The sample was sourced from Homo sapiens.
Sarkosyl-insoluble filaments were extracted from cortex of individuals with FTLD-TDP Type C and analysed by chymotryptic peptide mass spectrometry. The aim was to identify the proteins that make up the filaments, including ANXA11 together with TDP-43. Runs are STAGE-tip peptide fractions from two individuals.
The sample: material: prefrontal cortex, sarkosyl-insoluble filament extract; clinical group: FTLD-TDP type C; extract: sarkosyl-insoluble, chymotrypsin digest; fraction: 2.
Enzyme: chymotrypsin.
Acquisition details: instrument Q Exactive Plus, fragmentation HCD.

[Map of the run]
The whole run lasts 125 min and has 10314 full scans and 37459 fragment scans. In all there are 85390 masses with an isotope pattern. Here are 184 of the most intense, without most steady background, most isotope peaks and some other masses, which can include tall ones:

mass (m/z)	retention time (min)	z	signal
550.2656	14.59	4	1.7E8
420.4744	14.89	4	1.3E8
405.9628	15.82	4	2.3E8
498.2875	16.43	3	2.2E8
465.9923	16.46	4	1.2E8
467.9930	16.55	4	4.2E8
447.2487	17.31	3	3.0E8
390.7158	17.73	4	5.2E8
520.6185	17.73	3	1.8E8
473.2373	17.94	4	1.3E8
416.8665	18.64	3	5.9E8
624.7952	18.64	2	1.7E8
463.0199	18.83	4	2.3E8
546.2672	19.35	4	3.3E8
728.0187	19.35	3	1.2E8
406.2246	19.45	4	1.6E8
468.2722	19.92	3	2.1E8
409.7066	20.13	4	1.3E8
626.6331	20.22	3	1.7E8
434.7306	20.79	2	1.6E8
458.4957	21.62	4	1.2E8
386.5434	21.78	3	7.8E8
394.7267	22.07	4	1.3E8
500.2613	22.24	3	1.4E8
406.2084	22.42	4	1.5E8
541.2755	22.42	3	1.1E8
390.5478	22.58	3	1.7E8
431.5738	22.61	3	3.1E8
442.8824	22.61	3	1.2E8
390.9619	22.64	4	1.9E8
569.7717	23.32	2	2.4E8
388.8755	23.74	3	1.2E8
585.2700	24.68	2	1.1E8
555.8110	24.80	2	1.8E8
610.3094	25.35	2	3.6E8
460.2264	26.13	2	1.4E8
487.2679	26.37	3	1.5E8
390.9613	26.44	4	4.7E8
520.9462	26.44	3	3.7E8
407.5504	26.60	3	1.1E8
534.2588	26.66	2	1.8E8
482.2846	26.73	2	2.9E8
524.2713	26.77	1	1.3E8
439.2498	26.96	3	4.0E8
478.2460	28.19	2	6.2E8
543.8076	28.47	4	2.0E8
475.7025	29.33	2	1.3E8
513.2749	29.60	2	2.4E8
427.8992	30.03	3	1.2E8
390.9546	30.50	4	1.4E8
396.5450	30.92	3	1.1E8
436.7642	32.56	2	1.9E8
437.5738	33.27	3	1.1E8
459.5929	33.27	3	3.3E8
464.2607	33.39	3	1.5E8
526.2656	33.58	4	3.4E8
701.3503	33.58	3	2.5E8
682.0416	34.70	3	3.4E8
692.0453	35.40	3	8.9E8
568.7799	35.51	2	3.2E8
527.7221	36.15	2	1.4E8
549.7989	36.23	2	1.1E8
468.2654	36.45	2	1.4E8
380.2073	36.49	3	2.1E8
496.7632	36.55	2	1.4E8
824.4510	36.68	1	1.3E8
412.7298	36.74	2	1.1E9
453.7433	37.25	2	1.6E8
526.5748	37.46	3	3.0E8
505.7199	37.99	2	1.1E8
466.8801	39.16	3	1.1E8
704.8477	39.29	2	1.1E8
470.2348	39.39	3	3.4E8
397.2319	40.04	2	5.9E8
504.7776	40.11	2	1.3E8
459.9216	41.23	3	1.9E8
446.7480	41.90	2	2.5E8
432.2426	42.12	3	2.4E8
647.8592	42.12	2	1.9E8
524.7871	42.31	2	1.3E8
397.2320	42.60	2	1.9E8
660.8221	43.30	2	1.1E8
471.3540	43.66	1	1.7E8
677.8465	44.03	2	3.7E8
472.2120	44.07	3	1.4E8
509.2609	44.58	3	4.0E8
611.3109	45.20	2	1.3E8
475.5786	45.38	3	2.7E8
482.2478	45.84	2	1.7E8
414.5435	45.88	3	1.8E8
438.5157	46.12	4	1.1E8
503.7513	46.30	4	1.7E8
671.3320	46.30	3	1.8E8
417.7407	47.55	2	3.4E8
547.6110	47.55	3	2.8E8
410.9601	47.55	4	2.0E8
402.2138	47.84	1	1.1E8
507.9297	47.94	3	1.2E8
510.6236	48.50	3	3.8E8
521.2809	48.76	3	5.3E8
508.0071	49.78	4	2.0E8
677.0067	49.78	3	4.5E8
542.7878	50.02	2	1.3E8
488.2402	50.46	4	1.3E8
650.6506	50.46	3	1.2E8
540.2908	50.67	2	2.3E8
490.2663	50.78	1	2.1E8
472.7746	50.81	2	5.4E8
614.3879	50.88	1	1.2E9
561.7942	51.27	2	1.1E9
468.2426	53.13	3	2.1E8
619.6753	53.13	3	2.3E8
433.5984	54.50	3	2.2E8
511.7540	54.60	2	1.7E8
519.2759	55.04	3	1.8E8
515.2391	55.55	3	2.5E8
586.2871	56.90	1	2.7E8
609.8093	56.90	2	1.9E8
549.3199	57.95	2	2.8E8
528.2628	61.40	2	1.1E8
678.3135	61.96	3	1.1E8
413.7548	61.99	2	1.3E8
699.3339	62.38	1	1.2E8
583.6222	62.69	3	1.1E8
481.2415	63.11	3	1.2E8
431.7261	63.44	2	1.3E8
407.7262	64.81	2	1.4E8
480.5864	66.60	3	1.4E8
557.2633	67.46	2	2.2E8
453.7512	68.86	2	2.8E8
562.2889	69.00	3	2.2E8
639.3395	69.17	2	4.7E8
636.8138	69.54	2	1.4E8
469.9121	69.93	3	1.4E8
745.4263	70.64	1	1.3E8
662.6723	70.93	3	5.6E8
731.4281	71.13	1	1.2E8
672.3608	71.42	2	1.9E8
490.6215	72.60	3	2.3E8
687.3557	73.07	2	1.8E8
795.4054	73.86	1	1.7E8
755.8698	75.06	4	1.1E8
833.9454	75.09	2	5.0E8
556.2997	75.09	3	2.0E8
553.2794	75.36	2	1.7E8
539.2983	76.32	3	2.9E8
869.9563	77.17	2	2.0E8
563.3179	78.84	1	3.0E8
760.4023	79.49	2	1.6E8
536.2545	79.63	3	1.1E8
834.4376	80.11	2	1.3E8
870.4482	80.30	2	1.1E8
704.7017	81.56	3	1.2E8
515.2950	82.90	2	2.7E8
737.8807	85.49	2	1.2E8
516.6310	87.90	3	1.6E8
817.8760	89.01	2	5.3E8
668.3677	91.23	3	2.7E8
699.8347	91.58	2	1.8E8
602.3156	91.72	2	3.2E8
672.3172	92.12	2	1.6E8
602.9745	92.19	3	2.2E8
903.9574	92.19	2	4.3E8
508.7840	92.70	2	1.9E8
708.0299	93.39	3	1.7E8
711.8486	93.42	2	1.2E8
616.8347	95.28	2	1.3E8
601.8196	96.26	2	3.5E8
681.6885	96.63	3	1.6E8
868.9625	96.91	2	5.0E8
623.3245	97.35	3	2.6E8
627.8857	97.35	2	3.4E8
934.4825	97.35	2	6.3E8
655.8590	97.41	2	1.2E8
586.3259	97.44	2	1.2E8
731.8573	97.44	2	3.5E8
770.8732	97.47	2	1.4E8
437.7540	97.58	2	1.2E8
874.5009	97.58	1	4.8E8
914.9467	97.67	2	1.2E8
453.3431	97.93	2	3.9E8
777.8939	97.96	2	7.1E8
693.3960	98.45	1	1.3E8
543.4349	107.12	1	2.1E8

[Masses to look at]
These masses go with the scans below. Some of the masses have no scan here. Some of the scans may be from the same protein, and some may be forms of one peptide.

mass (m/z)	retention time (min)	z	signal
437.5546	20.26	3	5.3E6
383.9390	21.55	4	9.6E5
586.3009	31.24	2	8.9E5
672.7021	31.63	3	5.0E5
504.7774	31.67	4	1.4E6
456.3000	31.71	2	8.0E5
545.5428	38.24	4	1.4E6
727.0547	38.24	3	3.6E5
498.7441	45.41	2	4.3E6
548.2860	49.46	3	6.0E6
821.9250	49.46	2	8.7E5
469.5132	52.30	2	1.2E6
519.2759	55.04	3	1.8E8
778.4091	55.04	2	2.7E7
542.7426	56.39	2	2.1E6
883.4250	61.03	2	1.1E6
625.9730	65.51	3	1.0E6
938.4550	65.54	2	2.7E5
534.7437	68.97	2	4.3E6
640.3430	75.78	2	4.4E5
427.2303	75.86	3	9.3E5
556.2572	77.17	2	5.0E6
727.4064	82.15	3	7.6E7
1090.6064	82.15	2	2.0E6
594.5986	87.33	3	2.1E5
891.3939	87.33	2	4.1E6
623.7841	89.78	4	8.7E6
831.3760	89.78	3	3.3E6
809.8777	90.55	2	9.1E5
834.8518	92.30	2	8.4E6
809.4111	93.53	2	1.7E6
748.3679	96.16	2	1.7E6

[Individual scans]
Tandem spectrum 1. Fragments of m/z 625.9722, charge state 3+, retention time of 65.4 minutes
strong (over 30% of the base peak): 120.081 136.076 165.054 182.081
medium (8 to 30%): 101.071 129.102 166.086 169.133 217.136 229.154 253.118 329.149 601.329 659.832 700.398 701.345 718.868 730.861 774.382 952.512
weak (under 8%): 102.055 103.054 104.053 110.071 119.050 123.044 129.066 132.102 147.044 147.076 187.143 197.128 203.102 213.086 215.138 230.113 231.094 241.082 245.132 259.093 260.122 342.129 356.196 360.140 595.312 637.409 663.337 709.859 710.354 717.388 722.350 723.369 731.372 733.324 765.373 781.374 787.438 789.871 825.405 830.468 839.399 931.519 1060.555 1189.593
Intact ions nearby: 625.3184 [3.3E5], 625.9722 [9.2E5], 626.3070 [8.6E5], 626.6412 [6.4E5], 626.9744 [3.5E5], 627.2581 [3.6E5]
Best hit: LMKKDTLTEEETQFY, 99%
From: Serine/threonine-protein kinase 38-like (STK38L, Q9Y2H1) (or a close relative)
Marked peaks:
120.081 → immonium F
182.081 → y1+
136.076 → immonium Y
329.149 → y2+
217.136 → a2+
659.832 → b11++
774.382 → b13++
701.345 → b12-H2O++
101.071 → immonium Q
230.113 → int TQ
710.354 → b12++
595.312 → b10++
102.055 → immonium E
765.373 → b13-H2O++
839.399 → b14-NH3++
215.138 → int TL
360.140 → int TEE
830.468 → b7+
1060.555 → b9+
931.519 → b8+
342.129 → int TEE-H2O
104.053 → immonium M
241.082 → int EE-H2O
1189.593 → b10+
245.132 → b2+
717.388 → b6+
356.196 → b3-NH3+
187.143 → int TL-CO
259.093 → int EE
197.128 → int TL-H2O

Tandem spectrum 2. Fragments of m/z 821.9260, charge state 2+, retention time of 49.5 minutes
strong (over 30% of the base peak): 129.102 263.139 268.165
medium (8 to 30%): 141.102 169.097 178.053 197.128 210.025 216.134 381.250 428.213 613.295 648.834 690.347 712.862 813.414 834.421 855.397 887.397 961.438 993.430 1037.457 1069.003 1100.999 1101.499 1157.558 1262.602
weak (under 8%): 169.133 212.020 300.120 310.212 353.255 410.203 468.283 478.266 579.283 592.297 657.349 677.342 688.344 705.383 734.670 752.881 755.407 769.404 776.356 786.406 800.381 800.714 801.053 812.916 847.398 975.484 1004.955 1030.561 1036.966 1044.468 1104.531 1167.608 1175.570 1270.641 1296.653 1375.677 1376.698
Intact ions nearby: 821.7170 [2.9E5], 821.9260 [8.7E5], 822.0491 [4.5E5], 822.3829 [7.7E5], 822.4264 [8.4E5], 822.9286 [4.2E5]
Best hit: APVISAEKAYHEQLS, 99%
From: Tubulin alpha-1B chain (TUBA1B, P68363) (or a close relative)
Marked peaks:
268.165 → b3+
169.097 → b2+
712.862 → b13++
1262.602 → y11+
141.102 → a2+
1157.558 → y10-H2O+
381.250 → b4+
648.834 → b12++
613.295 → y5+
813.414 → p-NH3++
769.404 → b14++
353.255 → a4+
1375.677 → y12+
1175.570 → y10+
847.398 → y7+
310.212 → int PVI
1296.653 → b12+
975.484 → y8+
1167.608 → b11+
1104.531 → y9+
812.916 → p-H2O++
786.406 → y14++
776.356 → y6+
688.344 → y12++
1030.561 → b10+
579.283 → y10-H2O++
468.283 → b5+

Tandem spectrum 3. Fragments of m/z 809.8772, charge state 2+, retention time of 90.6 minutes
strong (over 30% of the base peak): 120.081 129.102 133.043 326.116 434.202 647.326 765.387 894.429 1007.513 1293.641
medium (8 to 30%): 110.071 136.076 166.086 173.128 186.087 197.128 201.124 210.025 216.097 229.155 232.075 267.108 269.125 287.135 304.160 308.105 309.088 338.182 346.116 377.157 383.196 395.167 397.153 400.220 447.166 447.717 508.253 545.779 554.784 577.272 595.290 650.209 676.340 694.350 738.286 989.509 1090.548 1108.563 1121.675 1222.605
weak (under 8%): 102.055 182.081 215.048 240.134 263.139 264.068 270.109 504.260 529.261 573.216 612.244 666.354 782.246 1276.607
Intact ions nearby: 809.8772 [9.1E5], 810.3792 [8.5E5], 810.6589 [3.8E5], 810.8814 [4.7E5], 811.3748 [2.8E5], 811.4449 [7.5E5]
Best hit: HEQLSVAEITNAC(cam)F, 99%
From: Tubulin alpha-1B chain (TUBA1B, P68363) (or a close relative)
Marked peaks:
326.116 → y2+
894.429 → b8+
647.326 → b12++
133.043 → immonium C(cam)
1007.513 → b9+
120.081 → immonium F
765.387 → b7+
1293.641 → b12+
287.135 → int TNA
694.350 → b6+
232.075 → int AC(cam)
110.071 → immonium H
216.097 → int TN
676.340 → b6-H2O+
508.253 → b4+
166.086 → y1+
308.105 → y2-H2O+
545.779 → b10-H2O++
554.784 → b10++
267.108 → b2+
447.717 → b8++
1108.563 → b10+
397.153 → y3+
173.128 → int LS-CO
269.125 → int TNA-H2O
346.116 → int NAC(cam)
1090.548 → b10-H2O+
1222.605 → b11+
447.166 → int TNAC(cam)
377.157 → b3-H2O+
400.220 → int ITNA
186.087 → int NA
989.509 → b9-H2O+
395.167 → b3+
383.196 → b7++
201.124 → int LS
577.272 → b5-H2O+
102.055 → immonium E
504.260 → b9++
666.354 → a6+
612.244 → y5+
1276.607 → b12-NH3+

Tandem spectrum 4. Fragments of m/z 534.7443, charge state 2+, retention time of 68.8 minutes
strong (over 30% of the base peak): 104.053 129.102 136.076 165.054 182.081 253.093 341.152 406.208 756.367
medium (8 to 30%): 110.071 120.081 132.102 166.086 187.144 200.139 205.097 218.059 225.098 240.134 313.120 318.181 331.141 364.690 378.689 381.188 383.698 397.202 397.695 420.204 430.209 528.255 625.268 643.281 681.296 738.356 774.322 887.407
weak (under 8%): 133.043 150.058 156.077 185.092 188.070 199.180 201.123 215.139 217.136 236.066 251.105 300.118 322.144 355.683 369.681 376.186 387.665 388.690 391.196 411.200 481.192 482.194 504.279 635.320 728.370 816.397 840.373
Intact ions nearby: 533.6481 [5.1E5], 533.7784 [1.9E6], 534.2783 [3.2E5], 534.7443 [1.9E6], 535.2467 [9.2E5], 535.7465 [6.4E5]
Best hit: DHKFDLMY, 99%
From: Tubulin alpha-1B chain (TUBA1B, P68363) (or a close relative)
Marked peaks:
182.081 → y1+
136.076 → immonium Y
104.053 → immonium M
253.093 → b2+
756.367 → b6+
643.281 → b5+
120.081 → immonium F
313.120 → y2+
110.071 → immonium H
887.407 → b7+
378.689 → b6++
528.255 → b4+
625.268 → b5-H2O+
738.356 → b6-H2O+
381.188 → b3+
225.098 → a2+
376.186 → int FDL
369.681 → b6-H2O++
322.144 → b5++
728.370 → a6+
504.279 → int KFDL
816.397 → y6+
391.196 → int KFD

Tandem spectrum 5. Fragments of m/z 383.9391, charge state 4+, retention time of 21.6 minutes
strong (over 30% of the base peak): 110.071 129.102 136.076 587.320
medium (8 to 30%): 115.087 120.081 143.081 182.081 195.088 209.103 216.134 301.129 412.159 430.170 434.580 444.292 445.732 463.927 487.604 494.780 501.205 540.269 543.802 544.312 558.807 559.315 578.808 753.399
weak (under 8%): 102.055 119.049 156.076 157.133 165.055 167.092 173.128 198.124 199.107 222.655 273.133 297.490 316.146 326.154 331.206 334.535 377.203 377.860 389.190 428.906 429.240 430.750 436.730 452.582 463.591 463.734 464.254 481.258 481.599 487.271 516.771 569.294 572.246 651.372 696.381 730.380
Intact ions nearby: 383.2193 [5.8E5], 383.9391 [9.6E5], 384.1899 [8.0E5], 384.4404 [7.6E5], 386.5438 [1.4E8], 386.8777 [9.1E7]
Best hit: HYEAAAHGHDGVRL, 99%
From: Hyaluronan and proteoglycan link protein 4 (HAPLN4, Q86UW8)
Marked peaks:
110.071 → immonium H
136.076 → immonium Y
445.732 → y8++
444.292 → y4+
301.129 → b2+
559.315 → y5+
501.205 → b4+
753.399 → y7+
412.159 → b3-H2O+
430.170 → b3+
572.246 → b5+
377.203 → y7++
481.258 → y9++
273.133 → a2+
696.381 → y6+
102.055 → immonium E
516.771 → y10++
297.490 → y8+++
436.730 → y8-H2O++

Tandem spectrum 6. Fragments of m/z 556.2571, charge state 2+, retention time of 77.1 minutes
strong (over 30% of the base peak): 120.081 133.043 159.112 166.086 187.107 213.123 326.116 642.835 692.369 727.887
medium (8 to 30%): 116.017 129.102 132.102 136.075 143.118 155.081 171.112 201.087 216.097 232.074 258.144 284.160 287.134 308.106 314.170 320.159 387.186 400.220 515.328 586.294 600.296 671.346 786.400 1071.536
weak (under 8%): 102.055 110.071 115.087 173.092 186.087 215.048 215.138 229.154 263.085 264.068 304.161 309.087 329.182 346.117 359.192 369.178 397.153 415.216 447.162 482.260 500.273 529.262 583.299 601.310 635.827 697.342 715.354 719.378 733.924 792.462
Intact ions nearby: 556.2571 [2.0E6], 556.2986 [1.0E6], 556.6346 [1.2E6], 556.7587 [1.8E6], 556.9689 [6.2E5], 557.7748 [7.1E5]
Compared with scan 3, this peptide measures about 507.24 Da lighter. The peaks in common include that scan's y1+, y2+ and y3+. Moved by the same mass: scan 3's b6+ to 187.107 (b2+ here), b7+ to 258.144 (b3+ here), b8+ to 387.186 (b4+ here), b9+ to 500.273 (b5+ here), b11+ to 715.354 (b7+ here).
Best hit: SVAEITNAC(cam)F, 99%
From: Tubulin alpha-1B chain (TUBA1B, P68363) (or a close relative)
Marked peaks:
159.112 → a2+
120.081 → immonium F
166.086 → y1+
187.107 → b2+
133.043 → immonium C(cam)
326.116 → y2+
387.186 → b4+
201.087 → int AE
258.144 → b3+
287.134 → int TNA
308.106 → y2-H2O+
786.400 → b8+
232.074 → int AC(cam)
143.118 → int VA-CO
216.097 → int TN
171.112 → int VA
314.170 → int AEI
400.220 → int ITNA
369.178 → b4-H2O+
186.087 → int NA
215.138 → int IT
397.153 → y3+
447.162 → int TNAC(cam)
500.273 → b5+
482.260 → b5-H2O+
346.117 → int NAC(cam)
173.092 → int AE-CO
329.182 → int ITN
359.192 → a4+
102.055 → immonium E
715.354 → b7+
415.216 → int AEIT

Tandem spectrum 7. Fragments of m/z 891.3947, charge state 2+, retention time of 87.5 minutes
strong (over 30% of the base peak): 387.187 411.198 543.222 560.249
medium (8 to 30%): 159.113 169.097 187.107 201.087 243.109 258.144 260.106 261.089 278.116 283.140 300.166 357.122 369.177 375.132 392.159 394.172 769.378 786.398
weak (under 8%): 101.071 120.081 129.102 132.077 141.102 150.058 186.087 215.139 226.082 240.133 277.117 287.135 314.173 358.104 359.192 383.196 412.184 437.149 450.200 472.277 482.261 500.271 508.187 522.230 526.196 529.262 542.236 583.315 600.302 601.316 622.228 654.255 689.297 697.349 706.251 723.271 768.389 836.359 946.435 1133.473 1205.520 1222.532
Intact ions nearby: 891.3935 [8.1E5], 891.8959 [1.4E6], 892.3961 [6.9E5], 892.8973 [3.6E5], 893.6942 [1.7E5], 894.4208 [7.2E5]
Relative to scan 6, the neutral mass is about 670.28 Da heavier. The peaks in common include that scan's b2+, b3+, b4+, b5+ and b8+. Moved by the same mass: scan 6's y1+ to 836.359 (y7+ here).
Best hit: SVAEITNAC(cam)FEPANQM, 99%
From: Tubulin alpha-1B chain (TUBA1B, P68363) (or a close relative)
Marked peaks:
560.249 → y5+
543.222 → y5-NH3+
411.198 → int PANQ
387.187 → b4+
260.106 → y2-H2O+
283.140 → int PAN
187.107 → b2+
243.109 → int NQ
201.087 → int AE
258.144 → b3+
786.398 → b8+
261.089 → y2-NH3+
278.116 → y2+
159.113 → a2+
392.159 → y3+
375.132 → y3-NH3+
169.097 → b2-H2O+
769.378 → b8-NH3+
369.177 → b4-H2O+
768.389 → b8-H2O+
314.173 → int AEI
482.261 → b5-H2O+
500.271 → b5+
437.149 → int C(cam)FE
412.184 → int EPAN
101.071 → immonium Q
689.297 → y6+
120.081 → immonium F
601.316 → b6+
359.192 → a4+
472.277 → a5+
150.058 → y1+
287.135 → int TNA
1222.532 → b11+
240.133 → b3-H2O+
697.349 → b7-H2O+
1205.520 → b11-NH3+
946.435 → b9+
215.139 → int IT
186.087 → int NA
508.187 → int AC(cam)FE
277.117 → int FE
836.359 → y7+

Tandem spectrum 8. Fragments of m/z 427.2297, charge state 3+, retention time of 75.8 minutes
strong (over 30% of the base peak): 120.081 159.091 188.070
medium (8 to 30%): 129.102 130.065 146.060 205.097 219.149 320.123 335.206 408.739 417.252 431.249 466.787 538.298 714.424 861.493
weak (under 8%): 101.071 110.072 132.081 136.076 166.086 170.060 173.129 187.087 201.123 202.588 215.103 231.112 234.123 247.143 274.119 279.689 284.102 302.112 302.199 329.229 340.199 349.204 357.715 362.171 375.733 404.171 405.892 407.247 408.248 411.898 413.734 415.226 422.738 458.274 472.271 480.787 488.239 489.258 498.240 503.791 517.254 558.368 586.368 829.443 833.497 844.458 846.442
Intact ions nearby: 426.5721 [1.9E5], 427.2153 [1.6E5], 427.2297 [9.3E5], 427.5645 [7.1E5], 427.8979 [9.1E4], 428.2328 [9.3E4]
Best hit: TKRSIQFVDW, 99%
From: Tubulin alpha-1B chain (TUBA1B, P68363) (or a close relative)
Marked peaks:
159.091 → immonium W
120.081 → immonium F
205.097 → y1+
538.298 → b9++
714.424 → b6+
431.249 → b7++
861.493 → b7+
320.123 → y2+
422.738 → b7-NH3++
349.204 → b6-NH3++
187.087 → y1-H2O+
480.787 → b8++
362.171 → int FVD
586.368 → b5+
101.071 → immonium Q
833.497 → a7+
357.715 → b6++
472.271 → b8-NH3++
558.368 → a5+
517.254 → y8-NH3++
844.458 → b7-NH3+
302.112 → y2-H2O+

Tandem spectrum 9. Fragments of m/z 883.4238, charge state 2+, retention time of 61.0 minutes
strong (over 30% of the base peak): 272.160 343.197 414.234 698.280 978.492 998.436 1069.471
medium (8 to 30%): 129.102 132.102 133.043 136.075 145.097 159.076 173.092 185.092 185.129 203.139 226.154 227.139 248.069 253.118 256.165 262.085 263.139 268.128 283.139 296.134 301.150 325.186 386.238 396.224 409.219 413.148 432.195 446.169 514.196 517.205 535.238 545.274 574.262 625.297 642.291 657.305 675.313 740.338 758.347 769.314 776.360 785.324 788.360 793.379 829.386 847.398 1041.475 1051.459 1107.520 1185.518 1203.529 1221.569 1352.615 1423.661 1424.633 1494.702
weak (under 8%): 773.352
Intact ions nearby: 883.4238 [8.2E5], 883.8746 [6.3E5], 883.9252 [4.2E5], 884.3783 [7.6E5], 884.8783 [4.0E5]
Best hit: SAIAAMNEPKTC(cam)STTAL, 99%
From: Heterochromatin protein 1-binding protein 3 (HP1BP3, Q5SSJ5)
Marked peaks:
272.160 → b3+
978.492 → y9+
414.234 → b5+
343.197 → b4+
1221.569 → y11+
788.360 → b8+
1352.615 → y12+
396.224 → b5-H2O+
203.139 → y2+
386.238 → a5+
1423.661 → y13+
159.076 → b2+
325.186 → b4-H2O+
545.274 → b6+
446.169 → int AMNE
675.313 → int PKTC(cam)ST
1494.702 → y14+
133.043 → immonium C(cam)
185.129 → y2-H2O+
256.165 → int AIA
132.102 → y1+
574.262 → int PKTC(cam)S
642.291 → b7-NH3+
773.352 → b15-H2O++
Likely interfering peptide: SAHLSEC(cam)VNAPSTC(cam)SF (2+), giving y2+ 253.118, b3+ 296.134, b4+ 409.219, y3+ 413.148, y4+ 514.196, b6+ 625.297, y6+ 698.280, y7+ 769.314, b7+ 785.324, b9+ 998.436, b10+ 1069.471

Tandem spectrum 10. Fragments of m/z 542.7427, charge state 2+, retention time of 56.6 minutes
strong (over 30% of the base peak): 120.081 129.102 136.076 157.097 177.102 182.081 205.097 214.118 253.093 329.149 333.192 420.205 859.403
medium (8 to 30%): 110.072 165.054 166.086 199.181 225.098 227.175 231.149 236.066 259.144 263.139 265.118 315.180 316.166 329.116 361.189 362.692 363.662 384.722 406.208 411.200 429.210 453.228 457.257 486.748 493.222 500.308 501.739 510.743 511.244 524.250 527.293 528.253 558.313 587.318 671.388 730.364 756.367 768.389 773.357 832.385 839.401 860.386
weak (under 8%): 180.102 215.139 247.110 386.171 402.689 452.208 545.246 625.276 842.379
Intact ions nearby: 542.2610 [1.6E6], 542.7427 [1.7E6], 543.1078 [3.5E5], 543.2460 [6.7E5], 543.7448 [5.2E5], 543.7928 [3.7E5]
Against scan 4, the neutral mass is about 16.00 Da heavier. Shared peaks include that scan's b2+, b4+, b6+ and y1+. Shifted by that mass: scan 4's y2+ to 329.116, y6+ to 832.385.
Best hit: DHKFDLM(ox)Y, 95%
From: Tubulin alpha-1B chain (TUBA1B, P68363) (or a close relative)
Marked peaks:
120.081 → immonium F
182.081 → y1+
253.093 → b2+
136.076 → immonium Y
110.072 → immonium H
265.118 → y2-CH4SO+
756.367 → b6+
511.244 → p-CH4SO++ isotope
510.743 → p-CH4SO++
225.098 → a2+
768.389 → y6-CH4SO+
832.385 → y6+
329.116 → y2+
839.401 → b7-CH4SO+
528.253 → b4+
452.208 → b7++
625.276 → b5-H2O+

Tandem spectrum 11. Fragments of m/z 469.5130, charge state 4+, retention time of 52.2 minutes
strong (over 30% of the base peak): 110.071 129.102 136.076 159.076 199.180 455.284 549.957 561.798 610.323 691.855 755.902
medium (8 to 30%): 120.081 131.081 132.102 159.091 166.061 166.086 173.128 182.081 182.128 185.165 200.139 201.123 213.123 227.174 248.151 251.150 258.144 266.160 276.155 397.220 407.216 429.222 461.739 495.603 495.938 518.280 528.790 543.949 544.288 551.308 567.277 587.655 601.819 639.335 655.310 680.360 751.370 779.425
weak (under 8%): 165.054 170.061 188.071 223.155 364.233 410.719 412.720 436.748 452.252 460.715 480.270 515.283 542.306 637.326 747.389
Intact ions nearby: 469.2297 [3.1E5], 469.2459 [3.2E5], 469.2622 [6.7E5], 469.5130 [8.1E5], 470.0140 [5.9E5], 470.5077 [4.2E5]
Best hit: IIHKYPSLELERRGY as its M+1 isotope, 99%
From: Heterochromatin protein 1-binding protein 3 (HP1BP3, Q5SSJ5)
Marked peaks:
549.957 → y13+++
610.323 → y10++
110.071 → immonium H
691.855 → y11++
755.902 → y12++
199.180 → a2+
561.798 → y9++
136.076 → immonium Y
266.160 → int HK
251.150 → int IH
182.081 → y1+
518.280 → y8++
173.128 → int SL-CO
461.739 → y7++
407.216 → y10+++
276.155 → y4++
201.123 → int SL
587.655 → y14+++
551.308 → y4+
397.220 → y6++
601.819 → y10-NH3++
227.174 → b2+
429.222 → int HKY
542.306 → int IHKY
412.720 → y13++++
364.233 → b3+
747.389 → y12-NH3++
223.155 → int IH-CO

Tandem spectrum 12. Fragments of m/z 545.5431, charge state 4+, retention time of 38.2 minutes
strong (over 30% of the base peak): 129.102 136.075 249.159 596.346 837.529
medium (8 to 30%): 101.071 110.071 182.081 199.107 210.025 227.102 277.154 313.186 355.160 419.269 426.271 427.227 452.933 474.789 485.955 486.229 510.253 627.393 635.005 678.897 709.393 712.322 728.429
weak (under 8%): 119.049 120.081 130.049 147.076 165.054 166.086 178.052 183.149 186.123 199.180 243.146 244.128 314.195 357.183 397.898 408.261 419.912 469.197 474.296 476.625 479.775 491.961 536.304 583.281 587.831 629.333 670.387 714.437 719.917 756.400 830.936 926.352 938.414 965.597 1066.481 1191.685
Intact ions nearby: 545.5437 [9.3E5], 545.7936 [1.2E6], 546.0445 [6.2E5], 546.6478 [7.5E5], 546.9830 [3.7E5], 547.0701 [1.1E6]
Best hit: YIGGKNEPEPEQPIPRKVQ, 90%
From: Serine/threonine-protein kinase BRSK2 (BRSK2, Q8IWQ3)
Marked peaks:
136.075 → immonium Y
249.159 → a2+
837.529 → y7+
596.346 → y10++
709.393 → y12++
627.393 → y5+
227.102 → int EP
355.160 → int PEQ
635.005 → y17+++
486.229 → b9-NH3++
474.789 → y8-NH3++
277.154 → b2+
101.071 → immonium Q
199.107 → int EP-CO
419.269 → y7++
147.076 → y1+
397.898 → y10+++
130.049 → y1-NH3+
243.146 → int KN
830.936 → y14++
1191.685 → y10+
587.831 → y10-NH3++
965.597 → y8+
186.123 → int GK

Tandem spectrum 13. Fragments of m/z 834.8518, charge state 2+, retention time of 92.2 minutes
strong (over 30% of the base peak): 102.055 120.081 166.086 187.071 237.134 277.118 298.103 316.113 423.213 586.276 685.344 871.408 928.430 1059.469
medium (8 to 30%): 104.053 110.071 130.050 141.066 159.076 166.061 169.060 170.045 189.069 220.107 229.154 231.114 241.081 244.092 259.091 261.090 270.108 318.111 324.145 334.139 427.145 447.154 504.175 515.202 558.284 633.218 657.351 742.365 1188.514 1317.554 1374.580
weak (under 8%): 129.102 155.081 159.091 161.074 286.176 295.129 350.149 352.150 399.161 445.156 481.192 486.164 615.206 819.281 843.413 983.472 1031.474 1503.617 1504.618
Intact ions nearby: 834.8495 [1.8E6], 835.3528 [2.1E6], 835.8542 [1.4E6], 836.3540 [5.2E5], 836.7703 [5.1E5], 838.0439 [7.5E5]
Best hit: VHWYVGEGMEEGEF, 99%
From: Tubulin alpha-1B chain (TUBA1B, P68363) (or a close relative)
Marked peaks:
187.071 → int GE
166.086 → y1+
423.213 → b3+
120.081 → immonium F
237.134 → b2+
277.118 → y2-H2O+
685.344 → b5+
102.055 → immonium E
586.276 → b4+
928.430 → b8+
298.103 → int EEG-H2O
1059.469 → b9+
316.113 → int EEG
871.408 → b7+
1188.514 → b10+
104.053 → immonium M
159.076 → int GE-CO
259.091 → int EE
1317.554 → b11+
241.081 → int EE-H2O
657.351 → a5+
742.365 → b6+
169.060 → int GE-H2O
1374.580 → b12+
334.139 → y3-H2O+
558.284 → a4+
110.071 → immonium H
318.111 → int EGM
189.069 → int GM
324.145 → int HW
261.090 → int ME
244.092 → int GEG
447.154 → int EGME
350.149 → int WY
481.192 → y4+
445.156 → int EEGE
295.129 → y2+
1031.474 → a9+
1504.618 → b13+ isotope
352.150 → y3+
1503.617 → b13+
843.413 → a7+
159.091 → immonium W
161.074 → int GM-CO

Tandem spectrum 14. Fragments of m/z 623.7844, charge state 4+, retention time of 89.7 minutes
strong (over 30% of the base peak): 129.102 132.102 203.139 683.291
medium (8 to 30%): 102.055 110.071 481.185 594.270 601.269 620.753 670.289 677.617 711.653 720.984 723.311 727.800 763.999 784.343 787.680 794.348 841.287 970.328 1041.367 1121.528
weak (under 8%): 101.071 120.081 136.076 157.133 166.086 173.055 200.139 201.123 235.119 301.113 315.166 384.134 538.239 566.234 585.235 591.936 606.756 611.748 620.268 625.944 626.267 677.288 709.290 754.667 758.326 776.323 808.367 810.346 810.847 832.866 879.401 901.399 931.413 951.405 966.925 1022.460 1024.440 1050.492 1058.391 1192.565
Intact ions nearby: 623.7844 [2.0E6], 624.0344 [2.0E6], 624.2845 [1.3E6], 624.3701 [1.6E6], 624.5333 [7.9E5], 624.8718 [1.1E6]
Best hit: GDQQHC(cam)DEAKAVDIPHMDIEAL, 99%
From: Large ribosomal subunit protein uL1 (RPL10A, P62906)
Marked peaks:
683.291 → b18+++
132.102 → y1+
203.139 → y2+
1041.367 → b9+
763.999 → b20+++
620.753 → b11++
784.343 → b14++
481.185 → int PHMD
727.800 → b13++
601.269 → b16+++
720.984 → b19+++
970.328 → b8+
110.071 → immonium H
723.311 → int PHMDIE
102.055 → immonium E
670.289 → b12++
841.287 → b7+
594.270 → int PHMDI
787.680 → b21+++
611.748 → b11-H2O++
235.119 → int PH
901.399 → b16++
101.071 → immonium Q
832.866 → b15++
585.235 → b10++
200.139 → int AK
1024.440 → b18++
566.234 → b5+
301.113 → b3+
173.055 → b2+
538.239 → a5+
966.925 → b17++
384.134 → int HMD

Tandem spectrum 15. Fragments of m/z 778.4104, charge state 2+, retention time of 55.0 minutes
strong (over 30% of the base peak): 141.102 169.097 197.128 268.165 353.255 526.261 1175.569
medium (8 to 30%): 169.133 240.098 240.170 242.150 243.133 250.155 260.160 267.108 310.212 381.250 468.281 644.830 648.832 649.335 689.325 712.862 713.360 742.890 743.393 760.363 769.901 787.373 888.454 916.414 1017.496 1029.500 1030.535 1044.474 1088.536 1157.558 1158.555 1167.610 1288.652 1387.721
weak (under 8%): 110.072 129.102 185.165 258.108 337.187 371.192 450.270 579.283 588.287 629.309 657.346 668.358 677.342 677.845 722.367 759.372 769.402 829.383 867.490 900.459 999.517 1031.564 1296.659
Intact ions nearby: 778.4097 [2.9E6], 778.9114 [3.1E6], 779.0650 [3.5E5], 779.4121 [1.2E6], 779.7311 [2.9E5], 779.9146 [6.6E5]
Compared with scan 2, this peptide measures about 87.03 Da lighter. The peaks in common include that scan's b2+, b3+, b4+, b5+, b11+, b12+, b12++ and b13++. Shifted by that mass: that scan's y5+ to 526.261 (y4+ here), y6+ to 689.325 (y5+ here), y7+ to 760.363 (y6+ here), y8+ to 888.454 (y7+ here), y9+ to 1017.496 (y8+ here).
Best hit: APVISAEKAYHEQL, 99%
From: Tubulin alpha-1B chain (TUBA1B, P68363) (or a close relative)
Marked peaks:
268.165 → b3+
169.097 → b2+
1175.569 → y10+
141.102 → a2+
197.128 → int PV
526.261 → y4+
353.255 → a4+
1288.652 → y11+
381.250 → b4+
1088.536 → y9+
169.133 → int PV-CO
242.150 → y2-H2O+
713.360 → b13++ isotope
888.454 → y7+
310.212 → int PVI
760.363 → y6+
240.098 → int EQ-H2O
743.393 → y13++ isotope
689.325 → y5+
243.133 → y2-NH3+
742.890 → y13++
644.830 → y11++
712.862 → b13++
1017.496 → y8+
1387.721 → y12+
1158.555 → y10-H2O+ isotope
1157.558 → y10-H2O+
260.160 → y2+
649.335 → b12++ isotope
240.170 → a3+
648.832 → b12++
769.901 → p-NH3++
468.281 → b5+
267.108 → int HE
1167.610 → b11+
250.155 → b3-H2O+
1296.659 → b12+
258.108 → int EQ
588.287 → y10++
668.358 → b7+
769.402 → p-H2O++
450.270 → b5-H2O+
867.490 → b9+
371.192 → y3-H2O+
110.072 → immonium H
579.283 → y10-H2O++

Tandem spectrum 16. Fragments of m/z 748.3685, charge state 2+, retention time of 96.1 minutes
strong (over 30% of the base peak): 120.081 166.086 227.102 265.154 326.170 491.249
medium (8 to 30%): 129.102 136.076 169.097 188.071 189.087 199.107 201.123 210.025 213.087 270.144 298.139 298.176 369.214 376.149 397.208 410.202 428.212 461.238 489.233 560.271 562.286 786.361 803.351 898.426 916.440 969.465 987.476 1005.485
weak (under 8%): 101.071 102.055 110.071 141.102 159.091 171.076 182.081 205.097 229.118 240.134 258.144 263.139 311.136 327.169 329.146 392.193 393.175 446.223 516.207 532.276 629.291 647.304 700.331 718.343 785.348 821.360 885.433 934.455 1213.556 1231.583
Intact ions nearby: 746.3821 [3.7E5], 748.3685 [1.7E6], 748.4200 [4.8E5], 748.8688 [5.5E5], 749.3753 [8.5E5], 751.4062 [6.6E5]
Best hit: STVGTPDYIAPEVF, 99%
From: Serine/threonine-protein kinase 38-like (STK38L, Q9Y2H1) (or a close relative)
Marked peaks:
120.081 → immonium F
166.086 → y1+
491.249 → y4+
326.170 → int PEV
265.154 → y2+
298.139 → int APE
376.149 → int PDY
560.271 → int PDYIA
987.476 → b10-H2O+
489.233 → int PDYI
397.208 → int APEV
562.286 → y5+
270.144 → b3-H2O+
136.076 → immonium Y
428.212 → b5-H2O+
916.440 → b9-H2O+
803.351 → b8-H2O+
189.087 → b2+
1005.485 → b10+
446.223 → b5+
1231.583 → b12+
934.455 → b9+
102.055 → immonium E
171.076 → b2-H2O+
240.134 → int TVG-H2O
258.144 → int TVG
327.169 → b4-H2O+
821.360 → b8+

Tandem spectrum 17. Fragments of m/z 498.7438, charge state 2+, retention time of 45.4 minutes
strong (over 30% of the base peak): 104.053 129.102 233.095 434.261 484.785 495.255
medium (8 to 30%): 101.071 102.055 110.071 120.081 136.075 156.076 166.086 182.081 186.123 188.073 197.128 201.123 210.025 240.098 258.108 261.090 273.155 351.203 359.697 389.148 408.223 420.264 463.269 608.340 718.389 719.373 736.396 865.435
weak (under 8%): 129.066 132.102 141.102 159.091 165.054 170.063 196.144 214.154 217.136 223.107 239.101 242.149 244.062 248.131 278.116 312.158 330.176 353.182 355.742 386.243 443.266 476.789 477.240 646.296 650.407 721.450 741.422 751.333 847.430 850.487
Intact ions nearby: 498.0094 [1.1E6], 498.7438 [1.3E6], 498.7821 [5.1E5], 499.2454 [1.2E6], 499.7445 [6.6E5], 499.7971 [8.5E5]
Best hit: MEQISGKGF, 99%
From: Heterochromatin protein 1-binding protein 3 (HP1BP3, Q5SSJ5)
Marked peaks:
495.255 → y5+
233.095 → a2+
104.053 → immonium M
261.090 → b2+
101.071 → immonium Q
389.148 → b3+
608.340 → y6+
273.155 → int SGK
359.697 → y7-H2O++
120.081 → immonium F
719.373 → y7-NH3+
408.223 → y4+
166.086 → y1+
102.055 → immonium E
351.203 → y3+
736.396 → y7+
718.389 → y7-H2O+
865.435 → y8+
223.107 → y2+
330.176 → int SGKG
477.240 → y5-H2O+
248.131 → y5++
847.430 → y8-H2O+

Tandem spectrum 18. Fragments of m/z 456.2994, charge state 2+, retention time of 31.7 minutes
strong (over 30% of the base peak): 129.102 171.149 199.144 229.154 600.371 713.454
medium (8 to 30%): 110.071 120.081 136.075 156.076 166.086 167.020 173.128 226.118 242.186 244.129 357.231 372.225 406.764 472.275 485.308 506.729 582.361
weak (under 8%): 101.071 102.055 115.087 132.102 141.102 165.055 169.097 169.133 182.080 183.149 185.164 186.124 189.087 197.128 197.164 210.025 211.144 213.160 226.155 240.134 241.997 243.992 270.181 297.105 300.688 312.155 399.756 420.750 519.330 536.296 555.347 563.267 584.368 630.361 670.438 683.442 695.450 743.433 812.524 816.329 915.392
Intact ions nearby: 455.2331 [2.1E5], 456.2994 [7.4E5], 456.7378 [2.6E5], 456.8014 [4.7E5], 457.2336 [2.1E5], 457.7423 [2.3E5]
Best hit: VVIKDKPL, 99%
From: Serine/threonine-protein kinase BRSK2 (BRSK2, Q8IWQ3)
Marked peaks:
171.149 → a2+
713.454 → y6+
199.144 → b2+
229.154 → y2+
600.371 → y5+
357.231 → y6++
485.308 → int IKDK
406.764 → y7++
242.186 → int IK
372.225 → int KDK
244.129 → int KD
472.275 → y4+
582.361 → y5-H2O+
185.164 → int VI-CO
812.524 → y7+
300.688 → y5++
695.450 → y6-H2O+
211.144 → y2-H2O+
555.347 → b5+
132.102 → y1+
226.155 → int KP
683.442 → b6+
213.160 → int VI

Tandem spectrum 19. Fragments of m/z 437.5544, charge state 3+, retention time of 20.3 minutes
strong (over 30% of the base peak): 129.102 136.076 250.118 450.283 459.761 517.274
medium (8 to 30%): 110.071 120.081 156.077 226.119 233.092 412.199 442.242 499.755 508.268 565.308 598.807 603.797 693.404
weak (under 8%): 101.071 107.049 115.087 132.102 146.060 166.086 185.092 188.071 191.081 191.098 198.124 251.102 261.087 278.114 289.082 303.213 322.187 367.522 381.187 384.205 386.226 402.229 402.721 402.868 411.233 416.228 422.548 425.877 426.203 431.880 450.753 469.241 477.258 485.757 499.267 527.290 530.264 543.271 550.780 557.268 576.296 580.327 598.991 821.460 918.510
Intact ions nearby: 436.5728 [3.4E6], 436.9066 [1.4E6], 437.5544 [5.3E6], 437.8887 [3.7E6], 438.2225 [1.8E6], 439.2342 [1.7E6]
Best hit: NYDPQKDKRF, 99%
From: Large ribosomal subunit protein uL1 (RPL10A, P62906)
Marked peaks:
459.761 → y7++
136.076 → immonium Y
517.274 → y8++
450.283 → y3+
250.118 → a2+
598.807 → y9++
508.268 → y8-H2O++
226.119 → int PQ
693.404 → y5+
565.308 → y4+
120.081 → immonium F
469.241 → int DPQK
278.114 → b2+
402.721 → y6-NH3++
821.460 → y6+
261.087 → b2-NH3+
322.187 → y2+
918.510 → y7+
166.086 → y1+
101.071 → immonium Q
450.753 → y7-H2O++
431.880 → p-NH3+++
402.229 → y6-H2O++
198.124 → int PQ-CO
411.233 → y6++

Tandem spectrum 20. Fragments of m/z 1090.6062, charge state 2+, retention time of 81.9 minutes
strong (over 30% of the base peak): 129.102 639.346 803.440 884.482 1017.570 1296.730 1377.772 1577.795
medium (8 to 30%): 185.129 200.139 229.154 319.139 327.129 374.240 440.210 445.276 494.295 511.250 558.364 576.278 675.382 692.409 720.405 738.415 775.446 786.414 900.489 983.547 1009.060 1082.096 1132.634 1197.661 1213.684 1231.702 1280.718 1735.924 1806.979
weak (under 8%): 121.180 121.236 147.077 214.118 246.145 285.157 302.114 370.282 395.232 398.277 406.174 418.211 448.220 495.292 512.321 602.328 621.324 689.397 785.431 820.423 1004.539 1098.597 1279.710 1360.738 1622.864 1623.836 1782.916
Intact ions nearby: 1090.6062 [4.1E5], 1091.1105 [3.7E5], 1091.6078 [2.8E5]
Best hit: KVGINYQPPTVVPGGDLAKVQ, 99%
From: Tubulin alpha-1B chain (TUBA1B, P68363) (or a close relative)
Marked peaks:
1377.772 → y14+
884.482 → y9+
803.440 → b7+
1296.730 → b12+
1017.570 → b20++
1197.661 → b11+
374.240 → y3+
786.414 → b7-NH3+
511.250 → int PGGDLA
983.547 → y10+
675.382 → b6+
1280.718 → y13+
327.129 → int PGGD
1082.096 → p-NH3++
494.295 → int PPTVV
775.446 → a7+
200.139 → int AK
558.364 → y5+
1009.060 → b20-NH3++
1806.979 → b18+
445.276 → y4+
185.129 → int LA
440.210 → int PGGDL
900.489 → b8+
1735.924 → b17+
1279.710 → b12-NH3+
1622.864 → b16+
785.431 → b7-H2O+
246.145 → y2+
495.292 → b5-NH3+
1782.916 → y17+
398.277 → b4+
370.282 → a4+
147.077 → y1+
406.174 → int NYQ
1360.738 → y14-NH3+
689.397 → y14++
512.321 → b5+
448.220 → int GINY
285.157 → int GIN
1098.597 → b10+

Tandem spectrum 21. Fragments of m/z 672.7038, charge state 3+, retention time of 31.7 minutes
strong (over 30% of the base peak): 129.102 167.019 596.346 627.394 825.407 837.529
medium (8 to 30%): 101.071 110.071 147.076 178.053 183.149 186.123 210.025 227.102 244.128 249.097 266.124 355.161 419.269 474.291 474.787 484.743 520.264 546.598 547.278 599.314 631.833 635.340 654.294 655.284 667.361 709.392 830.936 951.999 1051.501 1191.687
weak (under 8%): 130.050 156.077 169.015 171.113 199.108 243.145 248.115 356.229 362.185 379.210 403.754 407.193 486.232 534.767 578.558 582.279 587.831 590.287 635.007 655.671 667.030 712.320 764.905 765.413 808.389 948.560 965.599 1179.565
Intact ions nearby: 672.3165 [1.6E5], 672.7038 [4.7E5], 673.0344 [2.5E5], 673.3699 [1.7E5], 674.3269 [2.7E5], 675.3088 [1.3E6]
Relative to scan 12, this peptide measures about 163.05 Da lighter. Shared peaks include that scan's y5+, y7+, y7++, y10+, y10++, y12++, y14++ and y17+++.
Best hit: IGGKNEPEPEQPIPRKVQ, 90%
From: Serine/threonine-protein kinase BRSK2 (BRSK2, Q8IWQ3)
Marked peaks:
837.529 → y7+
596.346 → y10++
627.394 → y5+
825.407 → b8+
709.392 → y12++
227.102 → int EP
355.161 → int PEQ
474.787 → y8-NH3++
599.314 → b6+
419.269 → y7++
186.123 → int GK
1051.501 → b10+
147.076 → y1+
830.936 → y14++
1191.687 → y10+
635.340 → y17+++ isotope
667.361 → p-NH3+++ isotope
101.071 → immonium Q
951.999 → y17++
587.831 → y10-NH3++
130.050 → y1-NH3+
667.030 → p-NH3+++
765.413 → y13-H2O++ isotope
635.007 → y17+++
243.145 → int KN
199.108 → int EP-CO
356.229 → b4+
1179.565 → b11+
764.905 → y13-H2O++
590.287 → b11++
808.389 → b8-NH3+
948.560 → y8-NH3+
171.113 → b2+

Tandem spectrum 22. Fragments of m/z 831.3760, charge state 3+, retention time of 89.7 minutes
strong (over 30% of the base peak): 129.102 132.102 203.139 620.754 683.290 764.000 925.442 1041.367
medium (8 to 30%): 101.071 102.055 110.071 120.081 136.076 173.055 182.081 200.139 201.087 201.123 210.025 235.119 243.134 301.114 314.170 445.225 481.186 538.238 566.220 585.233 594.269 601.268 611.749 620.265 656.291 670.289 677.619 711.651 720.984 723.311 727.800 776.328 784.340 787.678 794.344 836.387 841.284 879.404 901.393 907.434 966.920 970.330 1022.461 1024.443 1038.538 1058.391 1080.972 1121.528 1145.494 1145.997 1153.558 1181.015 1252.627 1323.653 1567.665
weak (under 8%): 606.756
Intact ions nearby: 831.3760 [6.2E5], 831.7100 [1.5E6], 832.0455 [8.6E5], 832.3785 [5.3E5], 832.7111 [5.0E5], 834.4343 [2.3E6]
Same neutral mass as scan 14, at another charge and at about the same time. Shared peaks include scan 14's b12++, b13++, b14++, b16++, b17++, b18++, y1+ and y2+.
Best hit: GDQQHC(cam)DEAKAVDIPHMDIEAL, 99%
From: Large ribosomal subunit protein uL1 (RPL10A, P62906)
Marked peaks:
132.102 → y1+
1041.367 → b9+
620.754 → b11++
203.139 → y2+
925.442 → y8+
970.330 → b8+
1145.997 → b20++ isotope
727.800 → b13++
481.186 → int PHMD
723.311 → int PHMDIE
670.289 → b12++
594.269 → int PHMDI
110.071 → immonium H
784.340 → b14++
1145.494 → b20++
101.071 → immonium Q
611.749 → b11-H2O++
841.284 → b7+
1024.443 → b18++
901.393 → b16++
235.119 → int PH
200.139 → int AK
1153.558 → y10+
301.114 → b3+
966.920 → b17++
314.170 → y3-H2O+
1323.653 → y12+
243.134 → int IE
1080.972 → b19++
907.434 → y8-H2O+
1567.665 → b14+
585.233 → b10++
1181.015 → b21++
1038.538 → y9+
102.055 → immonium E
173.055 → b2+
1252.627 → y11+
201.087 → int EA

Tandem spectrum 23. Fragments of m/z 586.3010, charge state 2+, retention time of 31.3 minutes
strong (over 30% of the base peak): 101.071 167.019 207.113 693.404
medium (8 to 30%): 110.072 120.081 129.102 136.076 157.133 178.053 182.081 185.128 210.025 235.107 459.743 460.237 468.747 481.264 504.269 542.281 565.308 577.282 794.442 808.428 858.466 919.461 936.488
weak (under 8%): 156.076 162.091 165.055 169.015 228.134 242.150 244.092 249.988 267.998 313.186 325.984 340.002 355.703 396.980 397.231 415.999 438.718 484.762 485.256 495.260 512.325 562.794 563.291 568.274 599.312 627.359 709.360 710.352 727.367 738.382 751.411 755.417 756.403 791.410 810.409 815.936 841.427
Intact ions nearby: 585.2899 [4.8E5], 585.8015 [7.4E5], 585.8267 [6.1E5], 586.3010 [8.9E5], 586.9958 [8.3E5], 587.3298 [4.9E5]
Best hit: SFQDKRNLY as its M+1 isotope, 99%
From: Serine/threonine-protein kinase 38-like (STK38L, Q9Y2H1)
Marked peaks:
207.113 → a2+
101.071 → immonium Q
693.404 → y5+
936.488 → y7+
808.428 → y6+
120.081 → immonium F
460.237 → y7-NH3++
459.743 → y7-H2O++
235.107 → b2+
136.076 → immonium Y
542.281 → y8++
565.308 → y4+
919.461 → y7-NH3+
182.081 → y1+
468.747 → y7++
577.282 → p-NH3++
244.092 → int QD
495.260 → b8++
438.718 → b7++
791.410 → y6-NH3+
228.134 → int NL

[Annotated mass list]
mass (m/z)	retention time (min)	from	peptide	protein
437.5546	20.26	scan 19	NYDPQKDKRF	RPL10A
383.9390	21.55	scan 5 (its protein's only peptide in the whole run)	HYEAAAHGHDGVRL	HAPLN4 (rests on one peptide)
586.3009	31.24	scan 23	SFQDKRNLY as its M+1 isotope	STK38L
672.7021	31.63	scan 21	IGGKNEPEPEQPIPRKVQ	BRSK2
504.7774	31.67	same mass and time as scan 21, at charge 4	IGGKNEPEPEQPIPRKVQ	BRSK2
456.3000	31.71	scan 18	VVIKDKPL	BRSK2
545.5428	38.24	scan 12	YIGGKNEPEPEQPIPRKVQ	BRSK2
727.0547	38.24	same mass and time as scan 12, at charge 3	YIGGKNEPEPEQPIPRKVQ	BRSK2
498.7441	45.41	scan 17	MEQISGKGF	HP1BP3
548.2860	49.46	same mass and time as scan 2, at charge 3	APVISAEKAYHEQLS	TUBA1B (or a close relative)
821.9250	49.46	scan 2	APVISAEKAYHEQLS	TUBA1B (or a close relative)
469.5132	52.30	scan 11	IIHKYPSLELERRGY as its M+1 isotope	HP1BP3
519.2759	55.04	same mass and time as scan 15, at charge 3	APVISAEKAYHEQL	TUBA1B (or a close relative)
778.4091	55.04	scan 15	APVISAEKAYHEQL	TUBA1B (or a close relative)
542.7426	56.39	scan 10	DHKFDLM(ox)Y	TUBA1B (or a close relative)
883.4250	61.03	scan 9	SAIAAMNEPKTC(cam)STTAL	HP1BP3
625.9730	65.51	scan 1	LMKKDTLTEEETQFY	STK38L (or a close relative)
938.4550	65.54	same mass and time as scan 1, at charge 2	LMKKDTLTEEETQFY	STK38L (or a close relative)
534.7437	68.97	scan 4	DHKFDLMY	TUBA1B (or a close relative)
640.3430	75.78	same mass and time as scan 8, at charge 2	TKRSIQFVDW	TUBA1B (or a close relative)
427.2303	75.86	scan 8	TKRSIQFVDW	TUBA1B (or a close relative)
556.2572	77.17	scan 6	SVAEITNAC(cam)F	TUBA1B (or a close relative)
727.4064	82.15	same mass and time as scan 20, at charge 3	KVGINYQPPTVVPGGDLAKVQ	TUBA1B (or a close relative)
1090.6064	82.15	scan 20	KVGINYQPPTVVPGGDLAKVQ	TUBA1B (or a close relative)
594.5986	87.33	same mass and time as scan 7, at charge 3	SVAEITNAC(cam)FEPANQM	TUBA1B (or a close relative)
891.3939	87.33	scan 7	SVAEITNAC(cam)FEPANQM	TUBA1B (or a close relative)
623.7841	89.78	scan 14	GDQQHC(cam)DEAKAVDIPHMDIEAL	RPL10A
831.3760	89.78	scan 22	GDQQHC(cam)DEAKAVDIPHMDIEAL	RPL10A
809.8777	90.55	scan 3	HEQLSVAEITNAC(cam)F	TUBA1B (or a close relative)
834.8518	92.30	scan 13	VHWYVGEGMEEGEF	TUBA1B (or a close relative)
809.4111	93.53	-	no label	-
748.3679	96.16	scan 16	STVGTPDYIAPEVF	STK38L (or a close relative)

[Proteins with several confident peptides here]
- Scans 1, 16 and 23: 3 peptides of Serine/threonine-protein kinase 38-like (STK38L, Q9Y2H1). These scans cover residues 156-164, 179-193 and 282-295 of its 464 residues. 2 of the peptides could also come from a close relative.
- Scans 2, 3, 4, 6, 7, 8, 10, 13, 15 and 20: 9 peptides of Tubulin alpha-1B chain (TUBA1B, P68363). These scans cover residues 273-302, 337-346, 352-372, 392-399 and 405-418 of its 451 residues. Each could also come from a close relative.
- Scans 9, 11 and 17: 3 peptides of Heterochromatin protein 1-binding protein 3 (HP1BP3, Q5SSJ5). These scans cover residues 187-201, 348-364 and 397-405 of its 553 residues.
- Scans 12, 18 and 21: 3 peptides of Serine/threonine-protein kinase BRSK2 (BRSK2, Q8IWQ3). These scans cover residues 270-288 and 536-543 of its 736 residues.
- Scans 14, 19 and 22: 2 peptides of Large ribosomal subunit protein uL1 (RPL10A, P62906). These scans cover residues 40-49 and 69-90 of its 217 residues.